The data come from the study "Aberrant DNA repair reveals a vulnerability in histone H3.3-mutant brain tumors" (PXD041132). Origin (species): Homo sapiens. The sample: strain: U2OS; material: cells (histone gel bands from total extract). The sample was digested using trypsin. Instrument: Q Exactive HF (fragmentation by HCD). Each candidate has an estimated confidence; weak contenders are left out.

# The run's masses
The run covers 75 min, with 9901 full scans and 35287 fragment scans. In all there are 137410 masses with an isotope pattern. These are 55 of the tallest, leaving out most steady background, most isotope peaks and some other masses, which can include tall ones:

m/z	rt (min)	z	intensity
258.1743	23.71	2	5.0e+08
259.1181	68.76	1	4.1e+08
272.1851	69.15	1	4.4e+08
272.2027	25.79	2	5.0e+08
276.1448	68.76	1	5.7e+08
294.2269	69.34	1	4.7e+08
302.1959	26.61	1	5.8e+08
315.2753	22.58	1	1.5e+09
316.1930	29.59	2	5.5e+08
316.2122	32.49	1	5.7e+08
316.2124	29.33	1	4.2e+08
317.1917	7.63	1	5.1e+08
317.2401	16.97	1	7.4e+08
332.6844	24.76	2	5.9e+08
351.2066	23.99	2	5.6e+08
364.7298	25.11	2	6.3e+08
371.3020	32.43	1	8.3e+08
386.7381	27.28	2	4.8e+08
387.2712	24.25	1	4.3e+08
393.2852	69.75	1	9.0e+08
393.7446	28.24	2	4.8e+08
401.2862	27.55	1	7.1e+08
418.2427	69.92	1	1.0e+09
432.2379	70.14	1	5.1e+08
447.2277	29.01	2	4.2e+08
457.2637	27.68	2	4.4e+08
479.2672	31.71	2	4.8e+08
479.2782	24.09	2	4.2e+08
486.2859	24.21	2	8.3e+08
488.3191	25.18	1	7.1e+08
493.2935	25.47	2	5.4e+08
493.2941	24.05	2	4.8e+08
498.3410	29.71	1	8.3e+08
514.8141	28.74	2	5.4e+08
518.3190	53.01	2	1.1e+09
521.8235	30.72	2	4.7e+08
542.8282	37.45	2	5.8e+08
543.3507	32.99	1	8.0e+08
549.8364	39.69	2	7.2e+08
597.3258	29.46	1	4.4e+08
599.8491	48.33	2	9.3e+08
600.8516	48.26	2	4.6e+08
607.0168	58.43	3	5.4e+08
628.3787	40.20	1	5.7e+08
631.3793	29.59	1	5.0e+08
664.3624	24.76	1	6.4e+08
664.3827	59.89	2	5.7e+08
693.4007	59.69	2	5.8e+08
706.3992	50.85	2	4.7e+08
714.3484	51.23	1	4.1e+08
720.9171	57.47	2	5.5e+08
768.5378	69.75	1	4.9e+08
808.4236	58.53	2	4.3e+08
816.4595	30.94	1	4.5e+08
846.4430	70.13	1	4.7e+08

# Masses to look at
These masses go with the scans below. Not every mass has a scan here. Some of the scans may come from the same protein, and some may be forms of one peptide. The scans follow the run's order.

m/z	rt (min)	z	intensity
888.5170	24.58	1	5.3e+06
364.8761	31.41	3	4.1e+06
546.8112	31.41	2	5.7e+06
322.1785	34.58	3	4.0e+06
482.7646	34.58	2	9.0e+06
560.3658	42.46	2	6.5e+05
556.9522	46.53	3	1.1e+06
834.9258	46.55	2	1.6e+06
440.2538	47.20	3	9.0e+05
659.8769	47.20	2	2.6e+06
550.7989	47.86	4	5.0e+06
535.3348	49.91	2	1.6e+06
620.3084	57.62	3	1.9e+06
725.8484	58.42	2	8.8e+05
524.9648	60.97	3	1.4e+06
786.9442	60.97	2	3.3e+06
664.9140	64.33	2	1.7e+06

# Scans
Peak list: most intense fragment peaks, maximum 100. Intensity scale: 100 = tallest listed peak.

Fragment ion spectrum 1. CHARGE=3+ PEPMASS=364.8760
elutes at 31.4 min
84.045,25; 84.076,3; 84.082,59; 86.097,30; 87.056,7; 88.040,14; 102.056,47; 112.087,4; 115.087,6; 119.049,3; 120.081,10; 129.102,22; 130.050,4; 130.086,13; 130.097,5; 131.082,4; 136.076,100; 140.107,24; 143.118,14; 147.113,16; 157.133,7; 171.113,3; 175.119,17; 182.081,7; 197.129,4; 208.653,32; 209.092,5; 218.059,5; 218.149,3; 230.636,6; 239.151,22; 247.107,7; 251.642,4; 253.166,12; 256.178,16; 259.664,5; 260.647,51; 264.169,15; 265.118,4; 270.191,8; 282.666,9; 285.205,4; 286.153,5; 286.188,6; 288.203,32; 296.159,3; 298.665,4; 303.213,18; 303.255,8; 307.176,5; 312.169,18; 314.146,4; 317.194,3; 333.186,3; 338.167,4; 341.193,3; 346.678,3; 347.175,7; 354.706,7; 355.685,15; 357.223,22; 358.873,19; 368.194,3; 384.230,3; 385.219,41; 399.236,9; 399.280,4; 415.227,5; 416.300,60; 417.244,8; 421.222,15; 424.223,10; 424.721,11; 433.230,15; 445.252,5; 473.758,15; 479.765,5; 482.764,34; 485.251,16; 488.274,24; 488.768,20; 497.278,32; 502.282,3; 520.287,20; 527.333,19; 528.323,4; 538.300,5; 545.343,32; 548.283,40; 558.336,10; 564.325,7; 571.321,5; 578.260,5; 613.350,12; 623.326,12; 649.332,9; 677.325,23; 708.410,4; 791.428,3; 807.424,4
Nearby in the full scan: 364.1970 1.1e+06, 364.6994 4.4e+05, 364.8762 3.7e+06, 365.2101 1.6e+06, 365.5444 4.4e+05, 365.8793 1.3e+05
Ion assignments:
  136.076 imm Y
  416.300 y3
  84.082 imm K-NH3
  102.056 imm E
  385.219 b3
  548.283 b4
  497.278 y7 2+
  545.343 y4
  208.653 y3 2+
  86.097 imm L/I
  84.045 imm E-H2O
  488.274 y7-H2O 2+
  677.325 b5
  239.151 b2-NH3
  129.102 y1-H2O
  357.223 a3
  488.768 y7-NH3 2+
  520.287 a4
  527.333 y4-H2O
  358.873 precursor-H2O 3+
  303.213 y2
  256.178 b2
  147.113 y1
  264.169 y4-H2O 2+
  473.758 b7 2+
  130.086 y1-NH3
  120.081 b2-NH3 2+
  399.236 ELR internal
  649.332 a5
  270.191 LR internal
  354.706 y5 2+
  286.188 y2-NH3
  578.260 REYE internal
  286.153 RE internal
  112.087 imm R-NH3
  708.410 y5
  285.205 y2-H2O
  368.194 b3-NH3
ID: VREYELRK
Certainty: 0.99

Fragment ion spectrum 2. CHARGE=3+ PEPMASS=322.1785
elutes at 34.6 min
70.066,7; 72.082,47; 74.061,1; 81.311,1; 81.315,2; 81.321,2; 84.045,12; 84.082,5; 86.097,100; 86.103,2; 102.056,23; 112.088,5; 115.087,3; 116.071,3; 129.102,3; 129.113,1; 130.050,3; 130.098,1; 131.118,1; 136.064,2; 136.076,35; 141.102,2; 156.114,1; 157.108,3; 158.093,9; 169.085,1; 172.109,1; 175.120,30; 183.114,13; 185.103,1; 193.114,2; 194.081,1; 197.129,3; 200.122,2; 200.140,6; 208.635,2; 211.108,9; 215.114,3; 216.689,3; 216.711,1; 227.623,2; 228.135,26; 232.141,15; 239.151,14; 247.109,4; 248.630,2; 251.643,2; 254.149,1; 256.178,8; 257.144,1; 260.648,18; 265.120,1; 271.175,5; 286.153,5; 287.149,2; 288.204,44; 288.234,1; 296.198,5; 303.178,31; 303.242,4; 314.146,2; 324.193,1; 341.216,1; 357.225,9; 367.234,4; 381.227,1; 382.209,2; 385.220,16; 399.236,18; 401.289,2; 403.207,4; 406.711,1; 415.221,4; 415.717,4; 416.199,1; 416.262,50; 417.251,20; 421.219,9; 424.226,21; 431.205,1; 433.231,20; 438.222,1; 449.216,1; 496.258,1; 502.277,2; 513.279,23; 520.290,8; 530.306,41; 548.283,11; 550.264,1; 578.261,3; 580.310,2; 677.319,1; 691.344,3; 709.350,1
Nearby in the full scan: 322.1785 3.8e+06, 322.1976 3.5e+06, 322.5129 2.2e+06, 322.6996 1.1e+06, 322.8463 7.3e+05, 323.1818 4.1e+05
Compared with scan 1, the neutral mass is about 128.09 Da lighter. Shared peaks include that scan's b2, b3 and b4. Moved by the same mass, divided by the ion's charge: scan 1's y2 to 175.120 (y1 here), y3 to 288.204 (y2 here), y4 to 417.251 (y3 here), y5 to 580.310 (y4 here), y7 2+ to 433.231 (y6 2+ here).
Ion assignments:
  86.097 imm L/I
  72.082 imm V
  288.204 y2
  136.076 imm Y
  175.120 y1
  102.056 imm E
  424.226 y6-H2O 2+
  417.251 y3
  433.231 y6 2+
  399.236 y3-H2O
  385.220 b3
  239.151 b2-NH3
  84.045 imm E-H2O
  548.283 b4
  357.225 a3
  158.093 y1-NH3
  256.178 b2
  520.290 a4
  112.088 imm R-NH3
  271.175 y2-NH3
  286.153 RE internal
  691.344 y5-H2O
  157.108 y1-H2O
  578.261 REYE internal
  580.310 y4
  193.114 b3 2+
  200.122 y3-H2O 2+
  431.205 REY-H2O internal
  709.350 y5
  449.216 REY internal
  129.113 imm R
ID: VREYELR
Certainty: 0.99

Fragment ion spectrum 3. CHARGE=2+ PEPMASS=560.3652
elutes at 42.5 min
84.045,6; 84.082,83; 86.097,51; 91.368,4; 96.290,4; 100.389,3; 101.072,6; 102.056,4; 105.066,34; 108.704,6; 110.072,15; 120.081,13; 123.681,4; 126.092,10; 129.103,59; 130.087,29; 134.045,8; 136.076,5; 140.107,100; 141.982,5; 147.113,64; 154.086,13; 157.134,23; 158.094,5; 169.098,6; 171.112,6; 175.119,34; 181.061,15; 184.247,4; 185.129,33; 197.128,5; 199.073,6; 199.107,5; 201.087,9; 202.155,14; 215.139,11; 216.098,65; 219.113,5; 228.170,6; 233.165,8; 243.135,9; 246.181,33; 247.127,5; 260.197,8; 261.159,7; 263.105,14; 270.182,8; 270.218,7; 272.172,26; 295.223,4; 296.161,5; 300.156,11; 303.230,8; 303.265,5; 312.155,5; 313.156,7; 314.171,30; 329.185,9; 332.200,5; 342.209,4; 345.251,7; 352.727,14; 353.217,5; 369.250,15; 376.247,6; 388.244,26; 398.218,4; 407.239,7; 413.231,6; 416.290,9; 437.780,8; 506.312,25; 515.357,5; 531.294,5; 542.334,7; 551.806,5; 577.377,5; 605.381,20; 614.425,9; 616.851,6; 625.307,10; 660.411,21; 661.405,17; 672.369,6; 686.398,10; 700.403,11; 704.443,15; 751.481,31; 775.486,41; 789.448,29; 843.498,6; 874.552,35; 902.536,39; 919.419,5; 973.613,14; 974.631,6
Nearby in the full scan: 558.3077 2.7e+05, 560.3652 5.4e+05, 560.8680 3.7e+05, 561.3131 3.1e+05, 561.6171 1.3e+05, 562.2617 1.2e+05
Ion assignments:
  84.082 imm K-NH3
  147.113 y1
  129.103 y1-H2O
  775.486 b6
  874.552 b7
  246.181 y2
  751.481 y7
  130.087 y1-NH3
  388.244 b6 2+
  506.312 b3
  157.134 a1
  605.381 b4
  110.072 imm H
  369.250 b2
  704.443 b5
  973.613 b8
  352.727 b5 2+
  614.425 y6
  416.290 y4
  270.182 VVA internal
  437.780 b7 2+
  407.239 HVVA internal
  345.251 y3
  376.247 y7 2+
  228.170 y2-H2O
  515.357 y5
ID: K(+56.03)K(+56.03)HVVAVVK
Certainty: 0.80
Alternatives: (+56.03)-KK(+56.03)HVVAVVK, probability 0.10
Positional isomers that this scan does not fully resolve.

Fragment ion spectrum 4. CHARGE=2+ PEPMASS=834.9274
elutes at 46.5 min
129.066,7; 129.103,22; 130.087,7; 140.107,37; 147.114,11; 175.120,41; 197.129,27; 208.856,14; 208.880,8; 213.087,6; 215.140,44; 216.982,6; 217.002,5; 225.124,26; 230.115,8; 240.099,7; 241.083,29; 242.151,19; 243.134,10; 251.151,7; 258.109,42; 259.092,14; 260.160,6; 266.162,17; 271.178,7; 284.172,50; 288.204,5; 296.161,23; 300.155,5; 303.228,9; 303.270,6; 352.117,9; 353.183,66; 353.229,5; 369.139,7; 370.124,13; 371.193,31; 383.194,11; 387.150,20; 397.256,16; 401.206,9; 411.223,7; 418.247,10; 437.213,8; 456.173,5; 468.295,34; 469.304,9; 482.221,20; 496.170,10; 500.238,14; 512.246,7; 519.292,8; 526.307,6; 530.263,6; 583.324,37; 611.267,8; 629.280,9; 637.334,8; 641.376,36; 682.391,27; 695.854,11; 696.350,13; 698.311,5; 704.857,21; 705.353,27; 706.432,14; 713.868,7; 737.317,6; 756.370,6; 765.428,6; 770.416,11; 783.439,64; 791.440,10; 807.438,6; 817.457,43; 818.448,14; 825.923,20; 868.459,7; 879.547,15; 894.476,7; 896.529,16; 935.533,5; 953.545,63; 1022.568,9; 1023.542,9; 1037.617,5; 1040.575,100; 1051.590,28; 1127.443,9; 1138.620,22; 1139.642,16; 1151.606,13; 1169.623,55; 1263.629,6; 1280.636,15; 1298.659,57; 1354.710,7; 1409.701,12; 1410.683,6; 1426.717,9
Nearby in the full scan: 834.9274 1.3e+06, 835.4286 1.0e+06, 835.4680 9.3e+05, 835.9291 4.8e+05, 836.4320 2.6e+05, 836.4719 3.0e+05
Ion assignments:
  1040.575 y10
  353.183 b3-H2O
  783.439 y7
  953.545 y9
  1298.659 y12
  1169.623 y11
  284.172 y2
  215.140 a2
  258.109 QE internal
  583.324 y5
  468.295 y4
  371.193 b3
  241.083 EE-H2O internal
  705.353 y13-NH3 2+
  682.391 y6
  225.124 b2-H2O
  129.103 y1-H2O
  704.857 y13-H2O 2+
  387.150 QEE internal
  482.221 b4-H2O
  825.923 precursor-H2O 2+
  242.151 LQ internal
  266.162 y2-H2O
  397.256 y3
  896.529 y8
  1280.636 y12-H2O
  500.238 b4
  259.092 EE internal
  1151.606 y11-H2O
  1409.701 y13-NH3
  770.416 y14 2+
  147.114 y1
  243.134 b2
  1023.542 y10-NH3
  629.280 b5
  1426.717 y13
  1022.568 y10-H2O
  230.115 QE-CO internal
  611.267 b5-H2O
  437.213 DALH internal
  130.087 y1-NH3
  713.868 y13 2+
  240.099 QE-H2O internal
  251.151 LH internal
  369.139 QEE-H2O internal
  765.428 y7-H2O
  935.533 y9-H2O
  300.155 DAL internal
  698.311 b6-H2O
ID: ELQEESGLTVDALHK
Certainty: 0.99

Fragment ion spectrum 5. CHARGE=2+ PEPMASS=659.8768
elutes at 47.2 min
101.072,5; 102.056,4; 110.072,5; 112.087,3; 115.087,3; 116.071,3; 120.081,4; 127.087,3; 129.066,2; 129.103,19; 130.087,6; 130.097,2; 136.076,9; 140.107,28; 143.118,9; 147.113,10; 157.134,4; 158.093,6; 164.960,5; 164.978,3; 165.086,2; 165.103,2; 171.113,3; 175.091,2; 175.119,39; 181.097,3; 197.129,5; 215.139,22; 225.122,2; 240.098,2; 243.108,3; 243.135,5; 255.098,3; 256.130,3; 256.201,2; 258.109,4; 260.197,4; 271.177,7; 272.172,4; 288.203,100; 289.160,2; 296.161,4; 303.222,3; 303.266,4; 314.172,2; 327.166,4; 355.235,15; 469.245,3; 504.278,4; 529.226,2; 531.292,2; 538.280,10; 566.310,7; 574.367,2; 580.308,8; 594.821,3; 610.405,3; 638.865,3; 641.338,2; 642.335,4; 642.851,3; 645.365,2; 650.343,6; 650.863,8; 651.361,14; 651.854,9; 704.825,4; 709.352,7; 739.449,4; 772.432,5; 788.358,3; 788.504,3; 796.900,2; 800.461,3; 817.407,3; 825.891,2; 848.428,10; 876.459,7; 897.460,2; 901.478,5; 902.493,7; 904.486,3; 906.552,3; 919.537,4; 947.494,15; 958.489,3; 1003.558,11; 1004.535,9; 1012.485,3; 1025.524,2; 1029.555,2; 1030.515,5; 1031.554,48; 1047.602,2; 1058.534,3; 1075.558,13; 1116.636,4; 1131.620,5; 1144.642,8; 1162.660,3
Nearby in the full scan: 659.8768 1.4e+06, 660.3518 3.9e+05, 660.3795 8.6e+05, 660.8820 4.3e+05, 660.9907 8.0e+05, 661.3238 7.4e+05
Relative to scan 2, this peptide measures about 354.23 Da heavier. Recurring here: scan 2's y1, y2, y4 and y5. Shifted by that mass: scan 2's b2 to 610.405 (b5 here), b3 to 739.449 (b6 here).
Ion assignments:
  288.203 y2
  1031.554 b8
  175.119 y1
  215.139 EL-CO internal
  947.494 y7-NH3
  355.235 b3
  651.361 precursor-NH3 2+
  1003.558 a8
  848.428 y6-NH3
  136.076 imm Y
  143.118 a2
  1144.642 b9
  580.308 y4
  271.177 y2-NH3
  709.352 y5
  566.310 y8-NH3 2+
  158.093 y1-NH3
  1131.620 y8-NH3
  243.135 EL internal
  739.449 b6
  102.056 imm E
  171.113 b2
  610.405 b5
  112.087 imm R-NH3
  225.122 EL-H2O internal
ID: GLK(+56.03)VREYELR
Certainty: 0.90

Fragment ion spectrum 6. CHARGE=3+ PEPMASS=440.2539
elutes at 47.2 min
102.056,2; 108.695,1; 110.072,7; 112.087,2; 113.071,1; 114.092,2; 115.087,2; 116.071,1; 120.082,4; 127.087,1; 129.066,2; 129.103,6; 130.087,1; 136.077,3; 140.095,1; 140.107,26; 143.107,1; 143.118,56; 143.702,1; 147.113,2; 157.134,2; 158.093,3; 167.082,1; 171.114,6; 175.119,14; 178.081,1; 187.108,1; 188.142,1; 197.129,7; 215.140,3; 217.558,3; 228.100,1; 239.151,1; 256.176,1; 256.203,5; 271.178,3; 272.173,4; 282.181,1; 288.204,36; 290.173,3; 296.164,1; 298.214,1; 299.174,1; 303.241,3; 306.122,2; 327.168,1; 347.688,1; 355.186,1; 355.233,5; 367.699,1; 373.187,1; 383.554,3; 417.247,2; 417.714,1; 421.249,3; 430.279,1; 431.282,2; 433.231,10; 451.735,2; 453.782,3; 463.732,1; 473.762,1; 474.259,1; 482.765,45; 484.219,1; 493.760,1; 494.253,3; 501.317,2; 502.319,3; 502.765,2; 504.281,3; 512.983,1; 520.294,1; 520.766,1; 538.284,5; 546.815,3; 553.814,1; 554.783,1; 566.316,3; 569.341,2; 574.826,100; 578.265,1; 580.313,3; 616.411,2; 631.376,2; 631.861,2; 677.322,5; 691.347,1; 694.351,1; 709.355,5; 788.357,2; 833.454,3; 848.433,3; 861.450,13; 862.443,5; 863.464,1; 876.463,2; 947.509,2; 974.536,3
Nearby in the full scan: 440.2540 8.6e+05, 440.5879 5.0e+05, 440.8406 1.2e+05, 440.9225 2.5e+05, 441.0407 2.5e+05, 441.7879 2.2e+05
The same neutral mass as scan 5, at another charge and at about the same time. Shared peaks include scan 5's b2, b3, y1, y2, y4 and y5.
Ion assignments:
  574.826 y8 2+
  143.118 a2
  482.765 y7 2+
  288.204 y2
  175.119 y1
  433.231 y6 2+
  171.114 b2
  355.233 b3
  709.355 y5
  158.093 y1-NH3
  566.316 y8-NH3 2+
  848.433 y6-NH3
  271.178 y2-NH3
  421.249 y9 3+
  580.313 y4
  136.077 imm Y
  383.554 y8 3+
  631.376 y9 2+
  569.341 K(+56.03)VRE internal
  417.247 y3
  112.087 imm R-NH3
  102.056 imm E
  474.259 y7-NH3 2+
  256.176 VR internal
  473.762 y7-H2O 2+
  691.347 y5-H2O
  355.186 y5 2+
  298.214 LK(+56.03) internal
ID: GLK(+56.03)VREYELR
Certainty: 0.90

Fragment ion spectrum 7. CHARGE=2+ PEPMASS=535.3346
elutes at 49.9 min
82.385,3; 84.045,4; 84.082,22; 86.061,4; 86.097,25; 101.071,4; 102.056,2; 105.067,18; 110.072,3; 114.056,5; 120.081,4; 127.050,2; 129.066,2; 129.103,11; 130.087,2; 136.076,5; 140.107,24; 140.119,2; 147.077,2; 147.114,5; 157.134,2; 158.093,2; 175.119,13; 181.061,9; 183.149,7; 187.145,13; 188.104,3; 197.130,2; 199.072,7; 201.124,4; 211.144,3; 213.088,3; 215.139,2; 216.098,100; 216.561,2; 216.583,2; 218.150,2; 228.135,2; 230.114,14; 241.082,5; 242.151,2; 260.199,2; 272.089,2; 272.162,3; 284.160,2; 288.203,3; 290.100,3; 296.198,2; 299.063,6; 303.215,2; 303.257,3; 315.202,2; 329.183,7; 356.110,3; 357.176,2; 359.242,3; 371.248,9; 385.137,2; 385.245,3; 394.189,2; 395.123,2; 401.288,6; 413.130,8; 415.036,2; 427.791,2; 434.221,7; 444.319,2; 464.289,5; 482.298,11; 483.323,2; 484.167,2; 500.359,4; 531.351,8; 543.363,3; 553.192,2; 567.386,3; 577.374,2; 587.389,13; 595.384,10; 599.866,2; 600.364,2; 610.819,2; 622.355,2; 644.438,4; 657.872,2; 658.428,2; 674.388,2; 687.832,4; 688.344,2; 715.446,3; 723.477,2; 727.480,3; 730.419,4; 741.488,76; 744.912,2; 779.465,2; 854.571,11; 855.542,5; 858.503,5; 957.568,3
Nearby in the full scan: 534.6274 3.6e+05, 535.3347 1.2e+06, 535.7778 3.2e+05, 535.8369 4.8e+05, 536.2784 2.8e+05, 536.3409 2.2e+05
Ion assignments:
  216.098 b2
  741.488 y6
  86.097 imm L/I
  84.082 imm K-NH3
  129.103 y1-H2O
  482.298 PLSK(+56.03) internal
  854.571 y7
  595.384 PLSK(+56.03)I internal
  371.248 y6 2+
  531.351 y4
  329.183 b3
  199.072 b2-NH3
  183.149 IP-CO internal
  147.114 y1
  101.071 imm Q
  84.045 imm Q-NH3
  201.124 LS internal
  644.438 y5
  211.144 IP internal
  188.104 a2
  385.245 LSK(+56.03) internal
  272.162 SK(+56.03) internal
  130.087 y1-NH3
  444.319 y3
  242.151 QI internal
  260.199 y2
  723.477 y6-H2O
  427.791 y7 2+
ID: SQIPLSK(+56.03)IK
Certainty: 0.90

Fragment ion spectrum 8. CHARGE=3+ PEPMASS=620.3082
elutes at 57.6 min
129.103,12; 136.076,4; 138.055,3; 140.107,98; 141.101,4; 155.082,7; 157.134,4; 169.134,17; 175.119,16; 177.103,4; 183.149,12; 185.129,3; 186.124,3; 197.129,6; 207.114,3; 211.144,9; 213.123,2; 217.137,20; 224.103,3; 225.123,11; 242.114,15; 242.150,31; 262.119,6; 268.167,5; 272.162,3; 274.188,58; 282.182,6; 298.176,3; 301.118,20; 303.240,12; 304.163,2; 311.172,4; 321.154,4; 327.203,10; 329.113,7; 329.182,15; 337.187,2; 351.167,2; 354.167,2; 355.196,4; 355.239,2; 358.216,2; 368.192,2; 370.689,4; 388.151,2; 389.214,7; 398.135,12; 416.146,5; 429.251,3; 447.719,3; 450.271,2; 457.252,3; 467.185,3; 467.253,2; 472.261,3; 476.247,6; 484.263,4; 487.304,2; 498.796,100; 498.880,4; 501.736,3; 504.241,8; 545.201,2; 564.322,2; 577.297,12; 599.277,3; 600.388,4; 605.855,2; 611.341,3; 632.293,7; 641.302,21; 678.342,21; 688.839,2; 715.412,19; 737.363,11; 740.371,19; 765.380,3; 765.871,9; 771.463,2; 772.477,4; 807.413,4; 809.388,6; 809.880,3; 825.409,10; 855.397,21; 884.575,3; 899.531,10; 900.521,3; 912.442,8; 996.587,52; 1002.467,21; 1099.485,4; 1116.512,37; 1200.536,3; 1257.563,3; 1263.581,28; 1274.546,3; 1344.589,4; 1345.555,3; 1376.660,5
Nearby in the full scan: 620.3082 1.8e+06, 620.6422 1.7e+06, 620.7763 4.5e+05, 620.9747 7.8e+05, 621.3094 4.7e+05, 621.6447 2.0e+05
Ion assignments:
  274.188 y2
  1116.512 y9
  242.150 b2
  1263.581 y10
  855.397 y7
  678.342 b12 2+
  1002.467 y8
  641.302 y5
  740.371 y6
  175.119 y1
  329.182 b3
  242.114 SGP internal
  737.363 y12 2+
  225.123 b2-NH3
  765.871 y13 2+
  504.241 y4
  389.214 y3
  632.293 y10 2+
  809.388 y14 2+
  268.167 GPL internal
  1376.660 y11
  321.154 y5 2+
  311.172 b3-H2O
  355.196 SGPL internal
  370.689 y6 2+
  1099.485 y9-NH3
  224.103 SGP-H2O internal
  501.736 y8 2+
  688.839 y11 2+
  358.216 PLF internal
  368.192 b4-H2O
ID: GK(+56.03)SGPLFNFDVHDDVR
Certainty: 0.90

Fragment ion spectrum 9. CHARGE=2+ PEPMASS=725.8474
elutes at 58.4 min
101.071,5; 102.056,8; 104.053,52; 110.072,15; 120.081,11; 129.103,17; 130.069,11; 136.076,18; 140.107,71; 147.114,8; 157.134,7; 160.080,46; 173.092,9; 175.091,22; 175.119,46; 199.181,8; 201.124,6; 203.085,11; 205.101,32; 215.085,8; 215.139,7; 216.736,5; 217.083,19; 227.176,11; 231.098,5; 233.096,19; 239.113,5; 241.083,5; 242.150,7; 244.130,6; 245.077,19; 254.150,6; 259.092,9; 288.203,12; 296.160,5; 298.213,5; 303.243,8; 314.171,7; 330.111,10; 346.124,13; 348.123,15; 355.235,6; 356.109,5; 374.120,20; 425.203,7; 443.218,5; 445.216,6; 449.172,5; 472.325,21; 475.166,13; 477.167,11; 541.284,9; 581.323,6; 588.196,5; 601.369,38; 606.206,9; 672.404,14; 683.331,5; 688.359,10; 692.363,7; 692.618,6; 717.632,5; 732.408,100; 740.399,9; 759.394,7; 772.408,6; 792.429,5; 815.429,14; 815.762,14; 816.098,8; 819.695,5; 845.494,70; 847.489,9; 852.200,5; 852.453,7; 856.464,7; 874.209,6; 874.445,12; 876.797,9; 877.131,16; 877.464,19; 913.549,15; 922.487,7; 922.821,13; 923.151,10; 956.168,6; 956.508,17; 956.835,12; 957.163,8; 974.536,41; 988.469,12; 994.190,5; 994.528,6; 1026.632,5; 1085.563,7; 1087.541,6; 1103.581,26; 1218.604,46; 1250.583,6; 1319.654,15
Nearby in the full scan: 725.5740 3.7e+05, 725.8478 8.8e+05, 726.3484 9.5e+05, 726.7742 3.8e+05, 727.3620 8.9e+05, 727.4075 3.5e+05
Ion assignments:
  732.408 y5
  845.494 y6
  104.053 imm M
  175.119 y1
  1218.604 y9
  974.536 y7
  601.369 y4
  205.101 a2
  1103.581 y8
  472.325 y3
  374.120 DEE internal
  217.083 TD internal
  233.096 b2
  245.077 DE internal
  1319.654 y10
  348.123 b3
  346.124 TDE internal
  475.166 TDEE internal
  288.203 y2
  477.167 b4
  330.111 b3-H2O
  606.206 b5
  259.092 EE internal
  215.085 b2-H2O
  102.056 imm E
  1085.563 y8-H2O
  314.171 EK(+56.03) internal
  445.216 MEK(+56.03) internal
  356.109 DEE-H2O internal
  296.160 EK(+56.03)-H2O internal
  588.196 b5-H2O
  241.083 EE-H2O internal
  231.098 EE-CO internal
  449.172 a4
  298.213 K(+56.03)L internal
ID: MTDEEIMEK(+56.03)LR
Certainty: 0.90

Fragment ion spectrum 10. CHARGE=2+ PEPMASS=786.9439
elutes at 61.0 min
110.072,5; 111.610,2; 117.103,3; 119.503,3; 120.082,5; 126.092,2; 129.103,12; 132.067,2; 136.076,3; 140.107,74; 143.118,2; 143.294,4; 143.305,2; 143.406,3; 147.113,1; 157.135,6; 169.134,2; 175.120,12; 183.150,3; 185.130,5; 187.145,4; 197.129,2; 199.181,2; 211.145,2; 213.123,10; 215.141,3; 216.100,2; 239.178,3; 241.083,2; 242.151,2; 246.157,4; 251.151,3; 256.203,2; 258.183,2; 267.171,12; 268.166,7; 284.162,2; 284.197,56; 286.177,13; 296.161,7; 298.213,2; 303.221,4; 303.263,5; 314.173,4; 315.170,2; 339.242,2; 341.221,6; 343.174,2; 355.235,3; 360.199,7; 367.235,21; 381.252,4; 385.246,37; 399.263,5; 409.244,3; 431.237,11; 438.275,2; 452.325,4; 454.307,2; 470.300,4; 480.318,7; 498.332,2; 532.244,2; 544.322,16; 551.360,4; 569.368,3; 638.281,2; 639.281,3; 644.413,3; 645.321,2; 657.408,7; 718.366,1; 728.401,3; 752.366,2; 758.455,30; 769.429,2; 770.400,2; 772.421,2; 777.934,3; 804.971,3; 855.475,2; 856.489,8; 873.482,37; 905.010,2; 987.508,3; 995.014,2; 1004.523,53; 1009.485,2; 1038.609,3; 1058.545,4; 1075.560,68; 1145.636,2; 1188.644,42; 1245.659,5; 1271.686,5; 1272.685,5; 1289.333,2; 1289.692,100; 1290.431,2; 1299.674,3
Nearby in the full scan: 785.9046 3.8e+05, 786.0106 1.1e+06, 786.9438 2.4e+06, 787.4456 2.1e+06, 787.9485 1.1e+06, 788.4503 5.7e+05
Ion assignments:
  1289.692 y12
  1075.560 y10
  284.197 b2
  1004.523 y9
  1188.644 y11
  385.246 b3
  873.482 y8
  758.455 y7
  367.235 b3-H2O
  544.322 y5
  286.177 K(+56.03)T internal
  175.120 y1
  267.171 b2-NH3
  431.237 y4
  480.318 b4-H2O
  657.408 y6
  360.199 y3
  268.166 K(+56.03)T-H2O internal
  157.135 LA-CO internal
  399.263 K(+56.03)TL internal
  185.130 LA internal
  1272.685 y12-H2O isotope
  1271.686 y12-H2O
  470.300 K(+56.03)TLA internal
  187.145 TL-CO internal
  551.360 b5-H2O
  381.252 K(+56.03)TL-H2O internal
  246.157 y2
  215.141 TL internal
  777.934 precursor-H2O 2+
  569.368 b5
  728.401 y13-H2O 2+
  197.129 TL-H2O internal
  498.332 b4
  256.203 a2
  258.183 K(+56.03)T-CO internal
  855.475 y8-H2O
  343.174 y3-NH3
  298.213 ILA internal
ID: VK(+56.03)TLAMDTILANAR
Certainty: 0.90

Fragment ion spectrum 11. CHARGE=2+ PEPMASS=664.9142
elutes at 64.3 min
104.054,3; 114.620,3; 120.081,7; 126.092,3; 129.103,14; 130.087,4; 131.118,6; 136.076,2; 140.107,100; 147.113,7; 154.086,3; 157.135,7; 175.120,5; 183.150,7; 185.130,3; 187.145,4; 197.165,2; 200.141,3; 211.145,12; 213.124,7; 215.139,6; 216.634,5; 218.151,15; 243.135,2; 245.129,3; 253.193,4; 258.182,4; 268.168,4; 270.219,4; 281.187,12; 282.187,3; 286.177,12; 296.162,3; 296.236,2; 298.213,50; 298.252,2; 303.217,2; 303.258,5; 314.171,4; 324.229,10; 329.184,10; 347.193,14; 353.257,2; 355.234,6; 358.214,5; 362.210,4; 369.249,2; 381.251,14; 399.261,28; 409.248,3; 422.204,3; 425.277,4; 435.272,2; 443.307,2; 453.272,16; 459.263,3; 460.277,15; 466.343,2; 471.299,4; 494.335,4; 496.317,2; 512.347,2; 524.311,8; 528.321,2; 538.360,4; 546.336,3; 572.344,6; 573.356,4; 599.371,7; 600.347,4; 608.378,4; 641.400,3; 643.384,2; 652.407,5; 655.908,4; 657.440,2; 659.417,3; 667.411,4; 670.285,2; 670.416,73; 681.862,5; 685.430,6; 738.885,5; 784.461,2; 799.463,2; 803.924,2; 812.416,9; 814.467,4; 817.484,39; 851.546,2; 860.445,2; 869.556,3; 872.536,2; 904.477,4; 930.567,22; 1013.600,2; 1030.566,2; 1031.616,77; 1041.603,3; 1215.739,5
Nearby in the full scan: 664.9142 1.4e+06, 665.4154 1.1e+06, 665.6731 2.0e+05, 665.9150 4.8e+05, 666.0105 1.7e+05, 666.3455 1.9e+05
Ion assignments:
  1031.616 y9
  670.416 y6
  298.213 b2
  817.484 y7
  399.261 b3
  930.567 y8
  453.272 PLIE internal
  218.151 y2
  460.277 y4
  347.193 y3
  129.103 y1-H2O
  381.251 b3-H2O
  211.145 PL internal
  281.187 b2-NH3
  286.177 K(+56.03)T internal
  329.184 y3-H2O
  324.229 PLI internal
  524.311 PLIEA internal
  147.113 y1
  120.081 imm F
  183.150 PL-CO internal
  599.371 y10-H2O 2+
  215.139 TL internal
  358.214 LFP internal
  1215.739 y10
  652.407 y6-H2O
  471.299 LFPL internal
  314.171 IEA internal
  362.210 TLF internal
  268.168 K(+56.03)T-H2O internal
  258.182 K(+56.03)T-CO internal
  608.378 y10 2+
  130.087 y1-NH3
  270.219 a2
  494.335 b4-H2O
  187.145 TL-CO internal
  655.908 precursor-H2O 2+
  659.417 b5
  459.263 TLFP internal
  296.162 IEA-H2O internal
  869.556 b7
  245.129 FP internal
  200.141 y2-H2O
  641.400 b5-H2O
  409.248 y7 2+
  1013.600 y9-H2O
  851.546 b7-H2O
  243.135 IE internal
  512.347 b4
ID: IK(+56.03)TLFPLIEAK
Certainty: 0.90

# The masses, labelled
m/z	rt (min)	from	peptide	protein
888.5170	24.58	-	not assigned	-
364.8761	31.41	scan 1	VREYELRK	RPL11
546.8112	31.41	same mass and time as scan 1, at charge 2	VREYELRK	RPL11
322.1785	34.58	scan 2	VREYELR	RPL11
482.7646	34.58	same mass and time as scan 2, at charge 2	VREYELR	RPL11
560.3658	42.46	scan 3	K(+56.03)K(+56.03)HVVAVVK (site uncertain)	DCAF13
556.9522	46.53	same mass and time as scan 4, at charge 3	ELQEESGLTVDALHK	NUDT1
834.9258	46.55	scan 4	ELQEESGLTVDALHK	NUDT1
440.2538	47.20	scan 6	GLK(+56.03)VREYELR	RPL11
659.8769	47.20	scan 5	GLK(+56.03)VREYELR	RPL11
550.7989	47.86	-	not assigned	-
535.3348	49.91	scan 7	SQIPLSK(+56.03)IK	XRCC5
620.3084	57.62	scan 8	GK(+56.03)SGPLFNFDVHDDVR	FAM50A
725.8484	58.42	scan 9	MTDEEIMEK(+56.03)LR	PAK2
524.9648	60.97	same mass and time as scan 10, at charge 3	VK(+56.03)TLAMDTILANAR	GNPDA1
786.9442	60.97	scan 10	VK(+56.03)TLAMDTILANAR	GNPDA1
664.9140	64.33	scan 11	IK(+56.03)TLFPLIEAK	XRCC5

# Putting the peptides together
- Scans 1, 2, 5 and 6: 3 peptides of Large ribosomal subunit protein uL5 (RPL11, P62913). These scans cover residues 86-96 of its 178 residues.
- Scans 7 and 11: 2 peptides of X-ray repair cross-complementing protein 5 (XRCC5, P13010). These scans cover residues 526-543 of its 732 residues.